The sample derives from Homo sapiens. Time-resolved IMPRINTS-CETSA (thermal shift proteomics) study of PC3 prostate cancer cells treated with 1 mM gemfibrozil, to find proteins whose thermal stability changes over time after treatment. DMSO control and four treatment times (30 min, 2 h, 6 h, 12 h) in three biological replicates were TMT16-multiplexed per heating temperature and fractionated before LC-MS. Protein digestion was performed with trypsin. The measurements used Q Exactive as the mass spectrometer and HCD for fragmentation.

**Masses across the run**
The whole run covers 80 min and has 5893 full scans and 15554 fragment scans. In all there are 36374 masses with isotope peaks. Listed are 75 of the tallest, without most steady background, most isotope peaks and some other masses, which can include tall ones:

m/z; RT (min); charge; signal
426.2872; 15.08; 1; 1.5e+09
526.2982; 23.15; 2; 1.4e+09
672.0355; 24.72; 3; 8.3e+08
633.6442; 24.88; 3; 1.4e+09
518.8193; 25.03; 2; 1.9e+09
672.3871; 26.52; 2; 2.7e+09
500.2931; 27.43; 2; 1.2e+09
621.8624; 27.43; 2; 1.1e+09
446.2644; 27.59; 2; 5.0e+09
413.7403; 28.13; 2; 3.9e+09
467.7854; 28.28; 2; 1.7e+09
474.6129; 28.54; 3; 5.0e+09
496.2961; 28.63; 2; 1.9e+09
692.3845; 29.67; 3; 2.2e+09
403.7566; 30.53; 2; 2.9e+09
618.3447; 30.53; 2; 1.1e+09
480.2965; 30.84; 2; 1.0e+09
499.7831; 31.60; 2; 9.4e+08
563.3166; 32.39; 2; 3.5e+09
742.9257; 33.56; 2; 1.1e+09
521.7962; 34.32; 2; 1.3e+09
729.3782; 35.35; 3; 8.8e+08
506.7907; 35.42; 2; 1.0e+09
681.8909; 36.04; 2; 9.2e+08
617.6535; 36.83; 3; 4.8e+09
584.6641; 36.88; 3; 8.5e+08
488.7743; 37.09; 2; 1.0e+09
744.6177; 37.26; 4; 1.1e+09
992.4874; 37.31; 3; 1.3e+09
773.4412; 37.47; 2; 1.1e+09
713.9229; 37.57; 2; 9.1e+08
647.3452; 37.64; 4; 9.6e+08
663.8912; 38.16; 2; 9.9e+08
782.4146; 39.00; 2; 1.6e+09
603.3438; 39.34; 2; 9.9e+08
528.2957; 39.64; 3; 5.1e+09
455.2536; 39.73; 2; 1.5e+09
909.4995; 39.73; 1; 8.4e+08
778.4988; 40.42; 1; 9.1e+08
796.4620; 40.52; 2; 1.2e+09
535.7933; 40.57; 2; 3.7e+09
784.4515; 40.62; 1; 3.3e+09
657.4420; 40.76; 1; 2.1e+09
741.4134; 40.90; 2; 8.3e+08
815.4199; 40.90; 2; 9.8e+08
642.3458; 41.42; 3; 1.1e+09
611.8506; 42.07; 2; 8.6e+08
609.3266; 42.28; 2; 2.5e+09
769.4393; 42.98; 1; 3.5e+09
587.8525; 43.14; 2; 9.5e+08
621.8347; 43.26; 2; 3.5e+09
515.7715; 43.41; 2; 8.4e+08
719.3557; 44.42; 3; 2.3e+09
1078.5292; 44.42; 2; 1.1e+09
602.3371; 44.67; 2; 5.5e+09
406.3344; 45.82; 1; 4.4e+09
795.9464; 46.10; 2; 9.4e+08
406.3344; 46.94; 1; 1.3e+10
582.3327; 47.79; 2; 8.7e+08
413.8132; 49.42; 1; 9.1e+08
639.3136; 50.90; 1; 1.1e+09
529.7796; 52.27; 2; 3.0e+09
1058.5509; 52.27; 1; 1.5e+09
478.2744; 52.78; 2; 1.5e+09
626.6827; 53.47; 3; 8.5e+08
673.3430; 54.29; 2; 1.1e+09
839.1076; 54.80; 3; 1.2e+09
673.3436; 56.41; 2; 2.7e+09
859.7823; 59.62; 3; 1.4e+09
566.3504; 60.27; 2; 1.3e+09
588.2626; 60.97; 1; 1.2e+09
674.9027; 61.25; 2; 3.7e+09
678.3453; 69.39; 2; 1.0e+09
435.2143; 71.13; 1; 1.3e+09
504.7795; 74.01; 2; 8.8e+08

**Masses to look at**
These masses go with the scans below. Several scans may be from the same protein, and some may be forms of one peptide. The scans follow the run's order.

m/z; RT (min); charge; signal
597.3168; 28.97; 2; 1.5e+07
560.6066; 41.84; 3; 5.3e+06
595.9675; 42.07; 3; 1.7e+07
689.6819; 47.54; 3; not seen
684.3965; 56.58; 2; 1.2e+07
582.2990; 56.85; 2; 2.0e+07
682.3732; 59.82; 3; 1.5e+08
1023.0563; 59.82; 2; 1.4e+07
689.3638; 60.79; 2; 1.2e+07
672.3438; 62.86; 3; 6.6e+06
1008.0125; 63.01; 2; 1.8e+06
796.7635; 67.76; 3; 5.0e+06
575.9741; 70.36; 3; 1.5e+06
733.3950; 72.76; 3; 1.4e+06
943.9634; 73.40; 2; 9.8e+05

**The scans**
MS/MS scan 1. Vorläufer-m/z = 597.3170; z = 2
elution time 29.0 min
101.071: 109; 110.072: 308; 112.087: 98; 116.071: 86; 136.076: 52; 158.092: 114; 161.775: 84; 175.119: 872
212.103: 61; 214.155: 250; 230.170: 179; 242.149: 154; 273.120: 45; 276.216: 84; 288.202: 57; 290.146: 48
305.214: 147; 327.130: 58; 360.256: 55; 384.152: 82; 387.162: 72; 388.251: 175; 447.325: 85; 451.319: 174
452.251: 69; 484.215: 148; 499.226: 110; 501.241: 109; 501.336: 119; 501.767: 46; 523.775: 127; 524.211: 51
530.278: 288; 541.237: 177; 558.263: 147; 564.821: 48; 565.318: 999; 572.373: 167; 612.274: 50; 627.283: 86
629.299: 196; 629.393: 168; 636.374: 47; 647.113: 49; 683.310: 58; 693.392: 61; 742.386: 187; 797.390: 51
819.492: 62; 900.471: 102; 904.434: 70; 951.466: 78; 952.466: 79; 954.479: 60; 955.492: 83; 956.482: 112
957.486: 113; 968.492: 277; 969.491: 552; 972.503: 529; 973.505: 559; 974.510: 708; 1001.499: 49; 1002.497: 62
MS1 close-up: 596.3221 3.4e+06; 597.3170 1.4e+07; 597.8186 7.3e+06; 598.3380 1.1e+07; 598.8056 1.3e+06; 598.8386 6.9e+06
Plausible peptides:
1) [TMTpro]-M[Oxidation]LAGPNDR [firm]
Peak annotations: 112.09 -> immonium R-NH3 | 158.09 -> y1-NH3 | 175.12 -> y1 | 242.15 -> LAG internal | 273.12 -> y2-NH3 | 290.15 -> y2 | 305.21 -> intact tag | 327.13 -> PND internal | 384.15 -> GPND internal | 387.16 -> y3-NH3 | 452.25 -> b1 | 484.22 -> y4-NH3 | 501.24 -> y4 | 501.34 -> b2-CH4SO | 541.24 -> y5-NH3 | 558.26 -> y5 | 565.32 -> precursor-CH4SO²⁺ | 572.37 -> b3-CH4SO | 612.27 -> y6-NH3 | 629.30 -> y6 | 629.39 -> b4-CH4SO | 636.37 -> b3 | 693.39 -> b4 | 742.39 -> y7 | 1001.50 -> b7-H2O | 1002.50 -> b7-NH3

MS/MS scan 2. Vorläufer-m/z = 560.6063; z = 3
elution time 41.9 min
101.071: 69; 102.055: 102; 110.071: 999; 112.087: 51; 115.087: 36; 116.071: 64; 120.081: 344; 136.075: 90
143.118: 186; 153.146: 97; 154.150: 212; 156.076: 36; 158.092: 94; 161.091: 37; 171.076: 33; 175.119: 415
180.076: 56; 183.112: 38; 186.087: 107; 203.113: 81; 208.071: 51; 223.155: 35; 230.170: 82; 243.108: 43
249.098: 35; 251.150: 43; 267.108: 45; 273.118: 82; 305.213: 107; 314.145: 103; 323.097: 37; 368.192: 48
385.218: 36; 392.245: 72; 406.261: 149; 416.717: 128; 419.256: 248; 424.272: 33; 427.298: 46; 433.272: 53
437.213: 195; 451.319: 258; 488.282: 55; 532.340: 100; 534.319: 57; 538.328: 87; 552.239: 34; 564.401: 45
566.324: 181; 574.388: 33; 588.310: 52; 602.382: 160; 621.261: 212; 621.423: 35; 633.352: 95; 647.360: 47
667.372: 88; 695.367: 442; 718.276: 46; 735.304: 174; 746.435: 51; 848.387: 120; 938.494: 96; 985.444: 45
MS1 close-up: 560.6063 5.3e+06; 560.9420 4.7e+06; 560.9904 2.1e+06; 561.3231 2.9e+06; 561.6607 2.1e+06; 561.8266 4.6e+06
Plausible peptides:
1) [TMTpro]-NFEHLNS[Dehydrated]DFDR [good]
2) [TMTpro]-NFEHLNSD[Dehydrated]FDR [speculative]
Peak annotations (best match): 102.06 -> immonium E | 110.07 -> immonium H | 112.09 -> immonium R-NH3 | 120.08 -> immonium F | 158.09 -> y1-NH3 | 175.12 -> y1 | 223.16 -> HL-CO internal | 249.10 -> EH-H2O internal | 251.15 -> HL internal | 267.11 -> EH internal | 273.12 -> y2-NH3 | 305.21 -> intact tag | 416.72 -> b4²⁺ | 419.26 -> b1 | 437.21 -> y3 | 538.33 -> a2 | 552.24 -> y4 | 566.32 -> b2 | 621.26 -> y5 | 667.37 -> a3 | 695.37 -> b3 | 718.28 -> y6-NH3 | 735.30 -> y6 | 848.39 -> y7 | 985.44 -> y8

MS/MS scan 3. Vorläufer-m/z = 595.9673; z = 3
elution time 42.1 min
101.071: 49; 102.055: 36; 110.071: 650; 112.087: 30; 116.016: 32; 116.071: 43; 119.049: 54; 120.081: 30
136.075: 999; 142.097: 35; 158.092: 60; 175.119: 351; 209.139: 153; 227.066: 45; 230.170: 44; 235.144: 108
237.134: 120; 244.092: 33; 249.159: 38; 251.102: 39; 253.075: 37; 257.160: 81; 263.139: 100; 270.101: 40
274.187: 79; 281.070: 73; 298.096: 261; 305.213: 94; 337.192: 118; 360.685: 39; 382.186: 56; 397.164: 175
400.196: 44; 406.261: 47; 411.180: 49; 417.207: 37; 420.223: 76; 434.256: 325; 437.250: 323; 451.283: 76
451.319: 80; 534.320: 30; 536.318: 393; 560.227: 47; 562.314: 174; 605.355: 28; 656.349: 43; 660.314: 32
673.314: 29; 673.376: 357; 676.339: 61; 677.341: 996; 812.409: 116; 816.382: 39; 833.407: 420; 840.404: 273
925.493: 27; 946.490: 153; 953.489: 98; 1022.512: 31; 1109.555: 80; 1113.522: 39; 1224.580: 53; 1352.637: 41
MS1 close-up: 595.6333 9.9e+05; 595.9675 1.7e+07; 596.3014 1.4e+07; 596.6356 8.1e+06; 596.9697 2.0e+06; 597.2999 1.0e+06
Plausible peptides:
1) [TMTpro]-EQDYLC[Carbamidomethyl]HVYVR [firm]
Peak annotations: 101.07 -> immonium Q | 102.06 -> immonium E | 110.07 -> immonium H | 112.09 -> immonium R-NH3 | 136.08 -> immonium Y | 158.09 -> y1-NH3 | 175.12 -> y1 | 209.14 -> HV-CO internal | 235.14 -> VY-CO internal | 237.13 -> HV internal | 244.09 -> QD internal | 257.16 -> y2-NH3 | 263.14 -> VY internal | 270.10 -> C[Carbamidomethyl]H-CO internal | 274.19 -> y2 | 298.10 -> C[Carbamidomethyl]H internal | 305.21 -> intact tag | 337.19 -> y5²⁺ | 397.16 -> C[Carbamidomethyl]HV internal | 400.20 -> HVY internal | 406.26 -> a1 | 411.18 -> LC[Carbamidomethyl]H internal | 417.21 -> y6²⁺ | 420.22 -> y3-NH3 | 434.26 -> b1 | 437.25 -> y3 | 534.32 -> a2 | 536.32 -> y4 | 560.23 -> C[Carbamidomethyl]HVY internal | 562.31 -> b2 | 656.35 -> y5-NH3 | 660.31 -> b3-NH3 | 673.38 -> y5 | 677.34 -> b3 | 812.41 -> a4 | 816.38 -> y6-NH3 | 833.41 -> y6 | 840.40 -> b4 | 925.49 -> a5 | 946.49 -> y7 | 953.49 -> b5 | 1109.56 -> y8 | 1113.52 -> b6 | 1224.58 -> y9 | 1352.64 -> y10

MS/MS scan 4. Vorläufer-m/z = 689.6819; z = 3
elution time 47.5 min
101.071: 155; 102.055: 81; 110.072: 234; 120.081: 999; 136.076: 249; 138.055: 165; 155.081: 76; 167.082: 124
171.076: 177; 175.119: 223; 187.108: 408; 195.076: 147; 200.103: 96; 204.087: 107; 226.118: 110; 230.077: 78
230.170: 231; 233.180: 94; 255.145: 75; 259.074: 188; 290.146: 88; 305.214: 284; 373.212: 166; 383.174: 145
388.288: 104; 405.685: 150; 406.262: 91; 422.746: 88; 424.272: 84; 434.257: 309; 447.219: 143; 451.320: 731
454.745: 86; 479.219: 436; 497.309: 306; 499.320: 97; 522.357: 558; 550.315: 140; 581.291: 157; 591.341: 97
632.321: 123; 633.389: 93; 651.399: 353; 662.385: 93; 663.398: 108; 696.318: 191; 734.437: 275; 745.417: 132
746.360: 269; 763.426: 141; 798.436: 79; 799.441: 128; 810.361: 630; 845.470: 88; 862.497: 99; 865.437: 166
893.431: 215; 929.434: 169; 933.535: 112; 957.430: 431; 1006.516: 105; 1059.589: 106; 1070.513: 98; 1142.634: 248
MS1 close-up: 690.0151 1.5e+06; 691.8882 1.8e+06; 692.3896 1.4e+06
Plausible peptides:
1) [TMTpro]-EM[Oxidation]DNFLAQM[Oxidation]EAK[TMTpro] [firm]
Peak annotations: 101.07 -> immonium Q | 102.06 -> immonium E | 120.08 -> immonium F | 305.21 -> intact tag | 406.26 -> a1 | 434.26 -> b1 | 451.32 -> y1 | 454.75 -> y5-H2O²⁺ | 522.36 -> y2 | 581.29 -> b2 | 632.32 -> b3-CH4SO | 633.39 -> y3-H2O | 651.40 -> y3 | 696.32 -> b3 | 734.44 -> y4-CH4SO | 746.36 -> b4-CH4SO | 798.44 -> y4 | 810.36 -> b4 | 862.50 -> y5-CH4SO | 893.43 -> b5-CH4SO | 929.43 -> a5 | 933.54 -> y6-CH4SO | 957.43 -> b5 | 1006.52 -> b6-CH4SO | 1070.51 -> b6

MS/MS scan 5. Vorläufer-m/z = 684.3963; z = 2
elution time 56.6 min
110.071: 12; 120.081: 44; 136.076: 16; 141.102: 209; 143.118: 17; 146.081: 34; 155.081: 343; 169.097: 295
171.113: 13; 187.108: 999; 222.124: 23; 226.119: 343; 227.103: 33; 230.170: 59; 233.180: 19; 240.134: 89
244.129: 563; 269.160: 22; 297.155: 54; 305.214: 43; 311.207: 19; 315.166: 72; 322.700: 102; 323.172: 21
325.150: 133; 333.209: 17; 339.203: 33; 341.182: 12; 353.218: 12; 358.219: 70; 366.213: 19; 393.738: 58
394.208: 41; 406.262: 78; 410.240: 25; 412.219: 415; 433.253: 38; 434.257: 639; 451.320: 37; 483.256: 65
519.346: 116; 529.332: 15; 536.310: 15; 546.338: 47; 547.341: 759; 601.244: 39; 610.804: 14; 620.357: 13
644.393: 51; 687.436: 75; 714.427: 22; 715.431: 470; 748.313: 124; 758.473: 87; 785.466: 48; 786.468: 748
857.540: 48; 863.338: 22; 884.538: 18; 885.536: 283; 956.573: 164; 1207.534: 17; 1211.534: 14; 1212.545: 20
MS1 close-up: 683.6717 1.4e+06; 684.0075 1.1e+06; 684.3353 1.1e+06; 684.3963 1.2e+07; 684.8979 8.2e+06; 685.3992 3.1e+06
Plausible peptides:
1) [TMTpro]-ELPAAVAPAGPA [firm]
Peak annotations: 143.12 -> AV-CO internal | 155.08 -> GP internal | 169.10 -> y2-H2O | 171.11 -> AV internal | 187.11 -> y2 | 226.12 -> y3-H2O | 240.13 -> PAA internal | 244.13 -> y3 | 297.16 -> y4-H2O | 305.21 -> intact tag | 315.17 -> y4 | 323.17 -> PAGP internal | 339.20 -> PAAV internal | 353.22 -> LPAA internal | 406.26 -> a1 | 410.24 -> PAAVA internal | 412.22 -> y5 | 434.26 -> b1 | 483.26 -> y6 | 519.35 -> a2 | 529.33 -> b2-H2O | 547.34 -> b2 | 644.39 -> b3 | 687.44 -> a4 | 715.43 -> b4 | 758.47 -> a5 | 786.47 -> b5 | 857.54 -> a6 | 885.54 -> b6 | 956.57 -> b7

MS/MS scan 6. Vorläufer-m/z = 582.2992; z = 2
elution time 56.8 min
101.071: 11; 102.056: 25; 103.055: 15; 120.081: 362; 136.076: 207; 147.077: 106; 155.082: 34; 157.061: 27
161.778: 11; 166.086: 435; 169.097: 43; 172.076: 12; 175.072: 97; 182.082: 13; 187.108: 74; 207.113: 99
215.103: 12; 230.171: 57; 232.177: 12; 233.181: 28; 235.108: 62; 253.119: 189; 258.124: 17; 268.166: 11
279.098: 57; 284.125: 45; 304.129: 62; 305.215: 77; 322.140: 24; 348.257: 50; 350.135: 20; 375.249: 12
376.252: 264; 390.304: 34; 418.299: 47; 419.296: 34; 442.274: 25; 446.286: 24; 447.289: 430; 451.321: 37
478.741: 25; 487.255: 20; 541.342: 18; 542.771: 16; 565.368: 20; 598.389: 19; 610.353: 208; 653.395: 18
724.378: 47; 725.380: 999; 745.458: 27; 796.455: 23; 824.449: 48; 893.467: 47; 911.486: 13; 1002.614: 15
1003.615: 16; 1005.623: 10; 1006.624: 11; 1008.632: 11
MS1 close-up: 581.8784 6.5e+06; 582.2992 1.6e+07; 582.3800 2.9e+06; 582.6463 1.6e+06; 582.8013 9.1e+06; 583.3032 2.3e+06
Plausible peptides:
1) [TMTpro]-AAYDVSSF [firm]
Peak annotations: 120.08 -> immonium F | 136.08 -> immonium Y | 147.08 -> SS-CO internal | 157.06 -> SS-H2O internal | 166.09 -> y1 | 169.10 -> VS-H2O internal | 175.07 -> SS internal | 187.11 -> VS internal | 215.10 -> DV internal | 235.11 -> y2-H2O | 253.12 -> y2 | 279.10 -> YD internal | 305.22 -> intact tag | 322.14 -> y3-H2O | 348.26 -> a1 | 350.14 -> AYD internal | 376.25 -> b1 | 419.30 -> a2 | 447.29 -> b2 | 610.35 -> b3 | 725.38 -> b4 | 796.46 -> a5 | 824.45 -> b5 | 893.47 -> b6-H2O | 911.49 -> b6

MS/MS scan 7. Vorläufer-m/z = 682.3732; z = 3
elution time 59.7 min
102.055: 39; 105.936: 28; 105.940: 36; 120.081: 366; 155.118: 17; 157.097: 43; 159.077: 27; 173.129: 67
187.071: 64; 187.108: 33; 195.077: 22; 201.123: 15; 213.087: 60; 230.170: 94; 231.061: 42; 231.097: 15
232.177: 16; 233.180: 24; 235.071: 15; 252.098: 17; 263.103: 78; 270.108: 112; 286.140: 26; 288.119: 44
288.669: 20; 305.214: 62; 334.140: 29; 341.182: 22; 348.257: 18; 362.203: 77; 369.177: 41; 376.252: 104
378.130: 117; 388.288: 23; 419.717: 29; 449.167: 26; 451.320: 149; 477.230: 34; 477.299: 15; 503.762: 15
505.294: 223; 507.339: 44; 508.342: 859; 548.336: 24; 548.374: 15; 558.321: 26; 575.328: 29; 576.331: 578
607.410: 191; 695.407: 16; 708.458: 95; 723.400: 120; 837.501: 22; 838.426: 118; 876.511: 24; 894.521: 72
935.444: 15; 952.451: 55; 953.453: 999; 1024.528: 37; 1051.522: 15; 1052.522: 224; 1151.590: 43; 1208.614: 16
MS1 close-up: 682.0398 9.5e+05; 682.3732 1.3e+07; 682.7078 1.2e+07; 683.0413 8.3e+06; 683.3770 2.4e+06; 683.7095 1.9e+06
Plausible peptides:
1) [TMTpro]-AEAFDDVVGETVGK[TMTpro] [firm]
Peak annotations: 102.06 -> immonium E | 120.08 -> immonium F | 157.10 -> VG internal | 159.08 -> GE-CO internal | 173.13 -> TV-CO internal | 187.07 -> GE internal | 201.12 -> TV internal | 213.09 -> ET-H2O internal | 231.06 -> DD internal | 231.10 -> ET internal | 263.10 -> FD internal | 270.11 -> GET-H2O internal | 286.14 -> VGE internal | 288.12 -> GET internal | 305.21 -> intact tag | 334.14 -> AFD internal | 348.26 -> a1 | 376.25 -> b1 | 378.13 -> FDD internal | 449.17 -> AFDD internal | 451.32 -> y1 | 477.30 -> a2 | 505.29 -> b2 | 508.34 -> y2 | 548.34 -> a3 | 558.32 -> b3-H2O | 576.33 -> b3 | 607.41 -> y3 | 695.41 -> a4 | 708.46 -> y4 | 723.40 -> b4 | 837.50 -> y5 | 838.43 -> b5 | 876.51 -> y6-H2O | 894.52 -> y6 | 935.44 -> b6-H2O | 953.45 -> b6 | 1024.53 -> a7 | 1052.52 -> b7 | 1151.59 -> b8 | 1208.61 -> b9

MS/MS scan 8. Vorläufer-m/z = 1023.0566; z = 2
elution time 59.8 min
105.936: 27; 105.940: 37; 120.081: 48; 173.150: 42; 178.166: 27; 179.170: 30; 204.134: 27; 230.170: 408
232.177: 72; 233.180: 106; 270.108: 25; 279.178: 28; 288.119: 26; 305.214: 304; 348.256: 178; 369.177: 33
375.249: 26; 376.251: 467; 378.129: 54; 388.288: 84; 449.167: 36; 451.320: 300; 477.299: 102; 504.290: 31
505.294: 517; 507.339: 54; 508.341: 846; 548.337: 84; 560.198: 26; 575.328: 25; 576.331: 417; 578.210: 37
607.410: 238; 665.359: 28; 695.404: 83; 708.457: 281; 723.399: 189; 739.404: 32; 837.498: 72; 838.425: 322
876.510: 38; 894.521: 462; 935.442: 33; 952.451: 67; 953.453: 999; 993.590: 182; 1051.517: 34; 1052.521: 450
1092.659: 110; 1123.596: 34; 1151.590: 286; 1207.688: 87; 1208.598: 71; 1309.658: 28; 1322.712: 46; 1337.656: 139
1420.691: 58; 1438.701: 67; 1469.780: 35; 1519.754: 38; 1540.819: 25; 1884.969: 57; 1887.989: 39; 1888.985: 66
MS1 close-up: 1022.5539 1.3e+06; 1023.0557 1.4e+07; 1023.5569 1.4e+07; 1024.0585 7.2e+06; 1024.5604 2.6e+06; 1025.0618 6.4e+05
Same neutral mass as scan 7, in a different charge state and at about the same time. The peaks in common include scan 7's b7, b8, y1, y2, y3, y4, y5 and y6.
Plausible peptides:
1) [TMTpro]-AEAFDDVVGETVGK[TMTpro] [firm]
Peak annotations: 120.08 -> immonium F | 270.11 -> GET-H2O internal | 288.12 -> GET internal | 305.21 -> intact tag | 348.26 -> a1 | 376.25 -> b1 | 378.13 -> FDD internal | 449.17 -> AFDD internal | 451.32 -> y1 | 477.30 -> a2 | 505.29 -> b2 | 508.34 -> y2 | 548.34 -> a3 | 576.33 -> b3 | 607.41 -> y3 | 695.40 -> a4 | 708.46 -> y4 | 723.40 -> b4 | 837.50 -> y5 | 838.43 -> b5 | 876.51 -> y6-H2O | 894.52 -> y6 | 935.44 -> b6-H2O | 953.45 -> b6 | 993.59 -> y7 | 1052.52 -> b7 | 1092.66 -> y8 | 1123.60 -> a8 | 1151.59 -> b8 | 1207.69 -> y9 | 1309.66 -> a10 | 1322.71 -> y10 | 1337.66 -> b10 | 1420.69 -> b11-H2O | 1438.70 -> b11 | 1469.78 -> y11 | 1519.75 -> b12-H2O | 1540.82 -> y12

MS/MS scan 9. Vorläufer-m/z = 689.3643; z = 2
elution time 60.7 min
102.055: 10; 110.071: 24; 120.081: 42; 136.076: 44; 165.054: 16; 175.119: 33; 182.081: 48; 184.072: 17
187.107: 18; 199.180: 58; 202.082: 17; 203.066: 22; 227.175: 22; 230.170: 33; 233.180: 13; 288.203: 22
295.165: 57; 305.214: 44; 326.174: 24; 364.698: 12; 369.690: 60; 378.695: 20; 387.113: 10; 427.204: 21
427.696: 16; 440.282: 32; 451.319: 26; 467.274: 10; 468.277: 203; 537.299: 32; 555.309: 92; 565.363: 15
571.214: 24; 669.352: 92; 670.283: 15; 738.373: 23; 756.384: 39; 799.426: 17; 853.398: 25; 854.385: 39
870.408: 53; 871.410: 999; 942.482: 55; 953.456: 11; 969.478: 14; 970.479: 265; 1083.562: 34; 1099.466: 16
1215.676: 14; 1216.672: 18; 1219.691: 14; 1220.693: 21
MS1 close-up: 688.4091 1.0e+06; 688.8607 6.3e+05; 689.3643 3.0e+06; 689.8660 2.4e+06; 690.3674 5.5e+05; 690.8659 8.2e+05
Plausible peptides:
1) [TMTpro]-YSNSDVIIY [firm]
Peak annotations: 136.08 -> immonium Y | 182.08 -> y1 | 184.07 -> SN-H2O internal | 199.18 -> II-CO internal | 202.08 -> SN internal | 203.07 -> SD internal | 227.18 -> II internal | 295.17 -> y2 | 305.21 -> intact tag | 440.28 -> a1 | 468.28 -> b1 | 537.30 -> b2-H2O | 555.31 -> b2 | 669.35 -> b3 | 738.37 -> b4-H2O | 756.38 -> b4 | 853.40 -> b5-H2O | 854.39 -> b5-NH3 | 871.41 -> b5 | 942.48 -> a6 | 953.46 -> b6-NH3 | 970.48 -> b6 | 1083.56 -> b7

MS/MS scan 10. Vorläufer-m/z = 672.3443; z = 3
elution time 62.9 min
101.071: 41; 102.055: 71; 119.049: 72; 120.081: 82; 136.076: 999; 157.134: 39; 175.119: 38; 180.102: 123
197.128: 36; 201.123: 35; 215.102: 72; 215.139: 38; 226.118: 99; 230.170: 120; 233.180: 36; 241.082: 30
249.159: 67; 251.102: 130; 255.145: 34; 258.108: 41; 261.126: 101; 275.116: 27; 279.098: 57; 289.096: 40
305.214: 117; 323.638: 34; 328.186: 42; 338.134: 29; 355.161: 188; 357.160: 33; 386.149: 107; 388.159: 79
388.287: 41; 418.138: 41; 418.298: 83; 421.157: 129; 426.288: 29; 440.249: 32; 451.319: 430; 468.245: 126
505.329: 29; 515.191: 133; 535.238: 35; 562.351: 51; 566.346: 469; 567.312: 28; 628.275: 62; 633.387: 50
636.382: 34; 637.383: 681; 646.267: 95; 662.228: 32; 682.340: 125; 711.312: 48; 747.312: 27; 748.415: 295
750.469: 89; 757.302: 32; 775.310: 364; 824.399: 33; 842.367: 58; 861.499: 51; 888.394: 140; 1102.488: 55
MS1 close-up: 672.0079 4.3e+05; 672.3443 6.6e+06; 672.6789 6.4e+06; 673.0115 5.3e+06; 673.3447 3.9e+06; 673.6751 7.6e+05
Plausible peptides:
1) LM[Oxidation]C[Carbamidomethyl]PQEIVDYIADK[TMTpro] [firm]
Peak annotations: 101.07 -> immonium Q | 102.06 -> immonium E | 136.08 -> immonium Y | 197.13 -> b2-CH4SO | 215.10 -> VD internal | 226.12 -> PQ internal | 251.10 -> DY-CO internal | 258.11 -> QE internal | 261.13 -> b2 | 279.10 -> DY internal | 305.21 -> intact tag | 328.19 -> IVD internal | 355.16 -> PQE internal | 357.16 -> b3-CH4SO | 386.15 -> C[Carbamidomethyl]PQ internal | 421.16 -> b3 | 451.32 -> y1 | 468.25 -> PQEI internal | 515.19 -> C[Carbamidomethyl]PQE internal | 566.35 -> y2 | 567.31 -> PQEIV internal | 637.38 -> y3 | 646.27 -> b5 | 682.34 -> PQEIVD internal | 711.31 -> b6-CH4SO | 747.31 -> a6 | 750.47 -> y4 | 757.30 -> b6-H2O | 775.31 -> b6 | 824.40 -> b7-CH4SO | 888.39 -> b7 | 1102.49 -> b9

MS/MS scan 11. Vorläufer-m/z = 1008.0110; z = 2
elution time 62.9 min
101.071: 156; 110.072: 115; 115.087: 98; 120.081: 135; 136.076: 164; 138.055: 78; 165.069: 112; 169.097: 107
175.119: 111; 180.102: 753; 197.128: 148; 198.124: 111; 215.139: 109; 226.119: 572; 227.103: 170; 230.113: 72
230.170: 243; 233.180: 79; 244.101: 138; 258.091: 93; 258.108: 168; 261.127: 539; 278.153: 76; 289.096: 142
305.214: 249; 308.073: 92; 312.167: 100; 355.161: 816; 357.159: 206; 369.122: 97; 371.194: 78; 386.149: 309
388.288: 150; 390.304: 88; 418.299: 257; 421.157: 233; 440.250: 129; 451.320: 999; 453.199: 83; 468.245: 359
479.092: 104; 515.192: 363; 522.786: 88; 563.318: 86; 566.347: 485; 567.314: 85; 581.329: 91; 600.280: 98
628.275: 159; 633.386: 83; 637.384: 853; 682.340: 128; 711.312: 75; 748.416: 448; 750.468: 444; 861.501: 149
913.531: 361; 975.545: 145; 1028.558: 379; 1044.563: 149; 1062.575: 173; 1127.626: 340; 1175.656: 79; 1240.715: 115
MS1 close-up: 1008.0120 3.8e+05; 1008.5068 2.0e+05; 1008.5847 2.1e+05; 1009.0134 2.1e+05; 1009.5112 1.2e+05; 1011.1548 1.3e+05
The same neutral mass as scan 10, in a different charge state and at about the same time. Recurring here: that scan's b2, b3, y1, y2, y3 and y4.
Plausible peptides:
1) LM[Oxidation]C[Carbamidomethyl]PQEIVDYIADK[TMTpro] [firm]
Peak annotations: 101.07 -> immonium Q | 136.08 -> immonium Y | 197.13 -> b2-CH4SO | 261.13 -> b2 | 305.21 -> intact tag | 355.16 -> PQE internal | 357.16 -> b3-CH4SO | 371.19 -> QEI internal | 386.15 -> C[Carbamidomethyl]PQ internal | 421.16 -> b3 | 451.32 -> y1 | 468.25 -> PQEI internal | 515.19 -> C[Carbamidomethyl]PQE internal | 566.35 -> y2 | 567.31 -> PQEIV internal | 637.38 -> y3 | 682.34 -> PQEIVD internal | 711.31 -> b6-CH4SO | 750.47 -> y4 | 913.53 -> y5 | 1028.56 -> y6 | 1127.63 -> y7 | 1240.72 -> y8

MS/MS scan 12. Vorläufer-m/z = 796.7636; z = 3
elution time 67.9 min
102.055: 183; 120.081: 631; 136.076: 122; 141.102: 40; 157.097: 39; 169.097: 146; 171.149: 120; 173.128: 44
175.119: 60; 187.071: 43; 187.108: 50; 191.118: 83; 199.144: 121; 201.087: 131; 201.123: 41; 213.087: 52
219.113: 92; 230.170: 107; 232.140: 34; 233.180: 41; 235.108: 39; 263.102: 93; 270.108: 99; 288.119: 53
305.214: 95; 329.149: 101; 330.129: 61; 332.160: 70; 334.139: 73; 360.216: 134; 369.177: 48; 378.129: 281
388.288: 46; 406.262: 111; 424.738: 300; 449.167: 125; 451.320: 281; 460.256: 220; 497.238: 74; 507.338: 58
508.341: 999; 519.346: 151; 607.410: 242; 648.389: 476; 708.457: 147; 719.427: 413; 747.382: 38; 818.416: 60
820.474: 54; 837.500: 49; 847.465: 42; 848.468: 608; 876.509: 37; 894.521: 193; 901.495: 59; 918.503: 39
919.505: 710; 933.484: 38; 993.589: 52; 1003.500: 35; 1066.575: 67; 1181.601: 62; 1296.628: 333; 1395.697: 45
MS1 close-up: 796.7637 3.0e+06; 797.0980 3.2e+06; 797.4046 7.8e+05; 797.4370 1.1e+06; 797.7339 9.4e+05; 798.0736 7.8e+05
Relative to scan 8, this peptide measures about 343.17 Da heavier. The peaks in common include scan 8's y1, y2, y3, y4, y5, y6 and y7. Moved by the same mass: that scan's b1 to 719.43 (b4 here), b2 to 848.47 (b5 here), b3 to 919.51 (b6 here), b4 to 1066.58 (b7 here), b5 to 1181.60 (b8 here).
Plausible peptides:
1) [TMTpro]-TLEAEAFDDVVGETVGK[TMTpro] [firm]
Peak annotations: 102.06 -> immonium E | 120.08 -> immonium F | 157.10 -> VG internal | 171.15 -> VV-CO internal | 173.13 -> TV-CO internal | 187.07 -> GE internal | 191.12 -> AF-CO internal | 199.14 -> VV internal | 201.09 -> EA internal | 201.12 -> TV internal | 219.11 -> AF internal | 235.11 -> FD-CO internal | 263.10 -> FD internal | 270.11 -> GET-H2O internal | 288.12 -> GET internal | 305.21 -> intact tag | 330.13 -> EAE internal | 334.14 -> AFD internal | 378.13 -> FDD internal | 406.26 -> b1 | 449.17 -> AFDD internal | 451.32 -> y1 | 508.34 -> y2 | 519.35 -> b2 | 607.41 -> y3 | 648.39 -> b3 | 708.46 -> y4 | 719.43 -> b4 | 820.47 -> y5-NH3 | 837.50 -> y5 | 848.47 -> b5 | 876.51 -> y6-H2O | 894.52 -> y6 | 901.50 -> b6-H2O | 919.51 -> b6 | 993.59 -> y7 | 1066.58 -> b7 | 1181.60 -> b8 | 1296.63 -> b9 | 1395.70 -> b10

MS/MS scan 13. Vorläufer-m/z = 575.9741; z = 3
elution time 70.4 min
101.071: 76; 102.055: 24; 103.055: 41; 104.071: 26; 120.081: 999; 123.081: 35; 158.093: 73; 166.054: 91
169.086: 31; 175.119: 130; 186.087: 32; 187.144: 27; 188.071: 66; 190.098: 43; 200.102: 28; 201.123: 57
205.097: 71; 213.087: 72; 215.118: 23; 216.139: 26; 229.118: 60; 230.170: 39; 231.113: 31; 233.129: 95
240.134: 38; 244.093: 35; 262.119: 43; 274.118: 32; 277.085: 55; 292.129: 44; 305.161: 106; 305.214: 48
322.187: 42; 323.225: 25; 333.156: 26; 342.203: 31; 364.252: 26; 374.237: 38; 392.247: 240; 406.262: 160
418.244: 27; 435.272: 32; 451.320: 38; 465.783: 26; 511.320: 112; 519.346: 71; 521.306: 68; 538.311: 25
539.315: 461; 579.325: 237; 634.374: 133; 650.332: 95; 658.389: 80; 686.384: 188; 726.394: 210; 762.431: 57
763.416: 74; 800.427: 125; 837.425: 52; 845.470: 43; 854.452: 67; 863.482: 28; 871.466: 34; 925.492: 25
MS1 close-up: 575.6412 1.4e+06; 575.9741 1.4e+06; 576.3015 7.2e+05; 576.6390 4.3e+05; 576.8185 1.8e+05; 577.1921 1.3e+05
Plausible peptides:
1) [TMTpro]-SFFNAQFGSLFR via the M+1 peak [firm]
Peak annotations: 101.07 -> immonium Q | 120.08 -> immonium F | 158.09 -> y1-NH3 | 175.12 -> y1 | 186.09 -> NA internal | 200.10 -> AQ internal | 201.12 -> SL internal | 205.10 -> FG internal | 262.12 -> FN internal | 274.12 -> FGS-H2O internal | 292.13 -> FGS internal | 305.16 -> y2-NH3 | 305.21 -> intact tag | 322.19 -> y2 | 333.16 -> FNA internal | 364.25 -> a1 | 392.25 -> b1 | 418.24 -> y3-NH3 | 435.27 -> y3 | 511.32 -> a2 | 521.31 -> b2-H2O | 539.32 -> b2 | 579.33 -> y5 | 658.39 -> a3 | 686.38 -> b3 | 726.39 -> y6 | 800.43 -> b4 | 837.43 -> y7-NH3 | 854.45 -> y7 | 871.47 -> b5 | 925.49 -> y8

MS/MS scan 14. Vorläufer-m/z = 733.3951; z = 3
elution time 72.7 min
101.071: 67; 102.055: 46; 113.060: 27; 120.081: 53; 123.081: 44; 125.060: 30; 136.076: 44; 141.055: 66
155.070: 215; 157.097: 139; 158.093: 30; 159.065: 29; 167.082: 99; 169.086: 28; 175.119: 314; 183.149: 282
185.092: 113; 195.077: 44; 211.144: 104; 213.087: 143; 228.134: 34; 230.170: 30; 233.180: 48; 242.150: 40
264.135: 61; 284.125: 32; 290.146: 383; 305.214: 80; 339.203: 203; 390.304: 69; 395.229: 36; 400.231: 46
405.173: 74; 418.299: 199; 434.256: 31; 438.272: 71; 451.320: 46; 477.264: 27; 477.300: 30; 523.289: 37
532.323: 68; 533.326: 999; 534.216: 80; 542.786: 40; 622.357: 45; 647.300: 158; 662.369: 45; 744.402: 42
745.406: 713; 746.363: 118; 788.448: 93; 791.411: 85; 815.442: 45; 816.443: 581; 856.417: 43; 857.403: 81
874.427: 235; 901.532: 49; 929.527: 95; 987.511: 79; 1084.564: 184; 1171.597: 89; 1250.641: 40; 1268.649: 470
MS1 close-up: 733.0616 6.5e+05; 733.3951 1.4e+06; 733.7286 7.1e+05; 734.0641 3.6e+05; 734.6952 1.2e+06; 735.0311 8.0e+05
Plausible peptides:
1) [TMTpro]-LDPDAIPSPIQVIEDDR via the M+1 peak [firm]
Peak annotations: 101.07 -> immonium Q | 102.06 -> immonium E | 157.10 -> PS-CO internal | 158.09 -> y1-NH3 | 167.08 -> PS-H2O internal | 175.12 -> y1 | 183.15 -> IP-CO internal | 185.09 -> PS internal | 211.14 -> IP internal | 213.09 -> DP internal | 228.13 -> QV internal | 242.15 -> IQ internal | 284.13 -> PDA internal | 290.15 -> y2 | 305.21 -> intact tag | 339.20 -> PIQ internal | 390.30 -> a1 | 395.23 -> IPSP internal | 405.17 -> y3 | 418.30 -> b1 | 438.27 -> PIQV internal | 523.29 -> PSPIQ internal | 533.33 -> b2 | 534.22 -> y4 | 542.79 -> y9²⁺ | 622.36 -> PSPIQV internal | 647.30 -> y5 | 745.41 -> b4 | 746.36 -> y6 | 788.45 -> a5 | 816.44 -> b5 | 856.42 -> y7-H2O | 857.40 -> y7-NH3 | 874.43 -> y7 | 901.53 -> a6 | 929.53 -> b6 | 987.51 -> y8 | 1084.56 -> y9 | 1171.60 -> y10 | 1250.64 -> y11-H2O | 1268.65 -> y11

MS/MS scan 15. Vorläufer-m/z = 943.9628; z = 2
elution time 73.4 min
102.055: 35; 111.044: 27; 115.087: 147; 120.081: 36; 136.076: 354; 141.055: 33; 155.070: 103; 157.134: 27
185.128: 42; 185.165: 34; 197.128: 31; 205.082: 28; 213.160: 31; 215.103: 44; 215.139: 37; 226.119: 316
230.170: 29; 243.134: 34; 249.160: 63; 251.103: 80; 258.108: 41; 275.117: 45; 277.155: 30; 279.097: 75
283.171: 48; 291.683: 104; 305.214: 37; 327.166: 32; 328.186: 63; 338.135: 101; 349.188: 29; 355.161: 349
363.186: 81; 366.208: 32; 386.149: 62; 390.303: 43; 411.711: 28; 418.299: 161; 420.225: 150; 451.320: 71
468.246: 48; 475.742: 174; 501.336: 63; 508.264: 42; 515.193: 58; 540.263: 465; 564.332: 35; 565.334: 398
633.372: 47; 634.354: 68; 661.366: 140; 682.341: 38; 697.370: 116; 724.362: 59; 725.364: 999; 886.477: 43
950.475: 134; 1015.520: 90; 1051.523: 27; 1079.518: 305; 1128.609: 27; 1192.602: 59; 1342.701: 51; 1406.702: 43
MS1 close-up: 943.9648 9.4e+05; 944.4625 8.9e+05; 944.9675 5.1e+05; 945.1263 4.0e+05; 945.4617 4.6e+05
Plausible peptides:
1) [TMTpro]-LM[Oxidation]C[Carbamidomethyl]PQEIVDYIAD [firm]
Peak annotations: 102.06 -> immonium E | 136.08 -> immonium Y | 205.08 -> y2 | 305.21 -> intact tag | 328.19 -> IVD internal | 355.16 -> PQE internal | 386.15 -> C[Carbamidomethyl]PQ internal | 390.30 -> a1 | 418.30 -> b1 | 468.25 -> PQEI internal | 501.34 -> b2-CH4SO | 515.19 -> C[Carbamidomethyl]PQE internal | 565.33 -> b2 | 661.37 -> b3-CH4SO | 682.34 -> PQEIVD internal | 697.37 -> a3 | 725.36 -> b3 | 886.48 -> b5-CH4SO | 950.48 -> b5 | 1015.52 -> b6-CH4SO | 1051.52 -> a6 | 1079.52 -> b6 | 1128.61 -> b7-CH4SO | 1192.60 -> b7 | 1342.70 -> b9-CH4SO | 1406.70 -> b9

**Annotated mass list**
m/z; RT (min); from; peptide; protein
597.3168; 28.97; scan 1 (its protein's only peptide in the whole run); [TMTpro]-M[Oxidation]LAGPNDR; UFD1 (rests on one peptide)
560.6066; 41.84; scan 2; [TMTpro]-NFEHLNS[Dehydrated]DFDR (site uncertain); ME1
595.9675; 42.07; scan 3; [TMTpro]-EQDYLC[Carbamidomethyl]HVYVR; YKT6
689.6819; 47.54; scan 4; [TMTpro]-EM[Oxidation]DNFLAQM[Oxidation]EAK[TMTpro]; DNAJC9
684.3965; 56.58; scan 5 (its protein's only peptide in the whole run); [TMTpro]-ELPAAVAPAGPA; PGLS (rests on one peptide)
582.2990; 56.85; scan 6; [TMTpro]-AAYDVSSF; YKT6
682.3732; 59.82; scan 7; [TMTpro]-AEAFDDVVGETVGK[TMTpro]; MAP4
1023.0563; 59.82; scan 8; [TMTpro]-AEAFDDVVGETVGK[TMTpro]; MAP4
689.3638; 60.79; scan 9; [TMTpro]-YSNSDVIIY; ATP6V1A
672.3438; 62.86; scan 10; LM[Oxidation]C[Carbamidomethyl]PQEIVDYIADK[TMTpro]; NDUFAB1
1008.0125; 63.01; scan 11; LM[Oxidation]C[Carbamidomethyl]PQEIVDYIADK[TMTpro]; NDUFAB1
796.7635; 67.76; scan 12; [TMTpro]-TLEAEAFDDVVGETVGK[TMTpro]; MAP4
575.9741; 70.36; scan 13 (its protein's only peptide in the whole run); [TMTpro]-SFFNAQFGSLFR via the M+1 peak; NT5DC3 (rests on one peptide)
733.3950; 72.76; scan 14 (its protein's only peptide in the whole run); [TMTpro]-LDPDAIPSPIQVIEDDR via the M+1 peak; SEC24C (rests on one peptide)
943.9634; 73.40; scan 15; [TMTpro]-LM[Oxidation]C[Carbamidomethyl]PQEIVDYIAD; NDUFAB1

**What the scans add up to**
- Scans 3 and 6: 2 peptides of Synaptobrevin homolog YKT6 (YKT6, O15498). These scans cover residues 21-28 and 61-71 of its 198 residues.
- Scans 7, 8 and 12: 2 peptides of Microtubule-associated protein 4 (MAP4, P27816). These scans cover residues 28-44 of its 1152 residues.
- Scans 10, 11 and 15: 2 peptides of Acyl carrier protein, mitochondrial (NDUFAB1, O14561). These scans cover residues 138-151 of its 156 residues.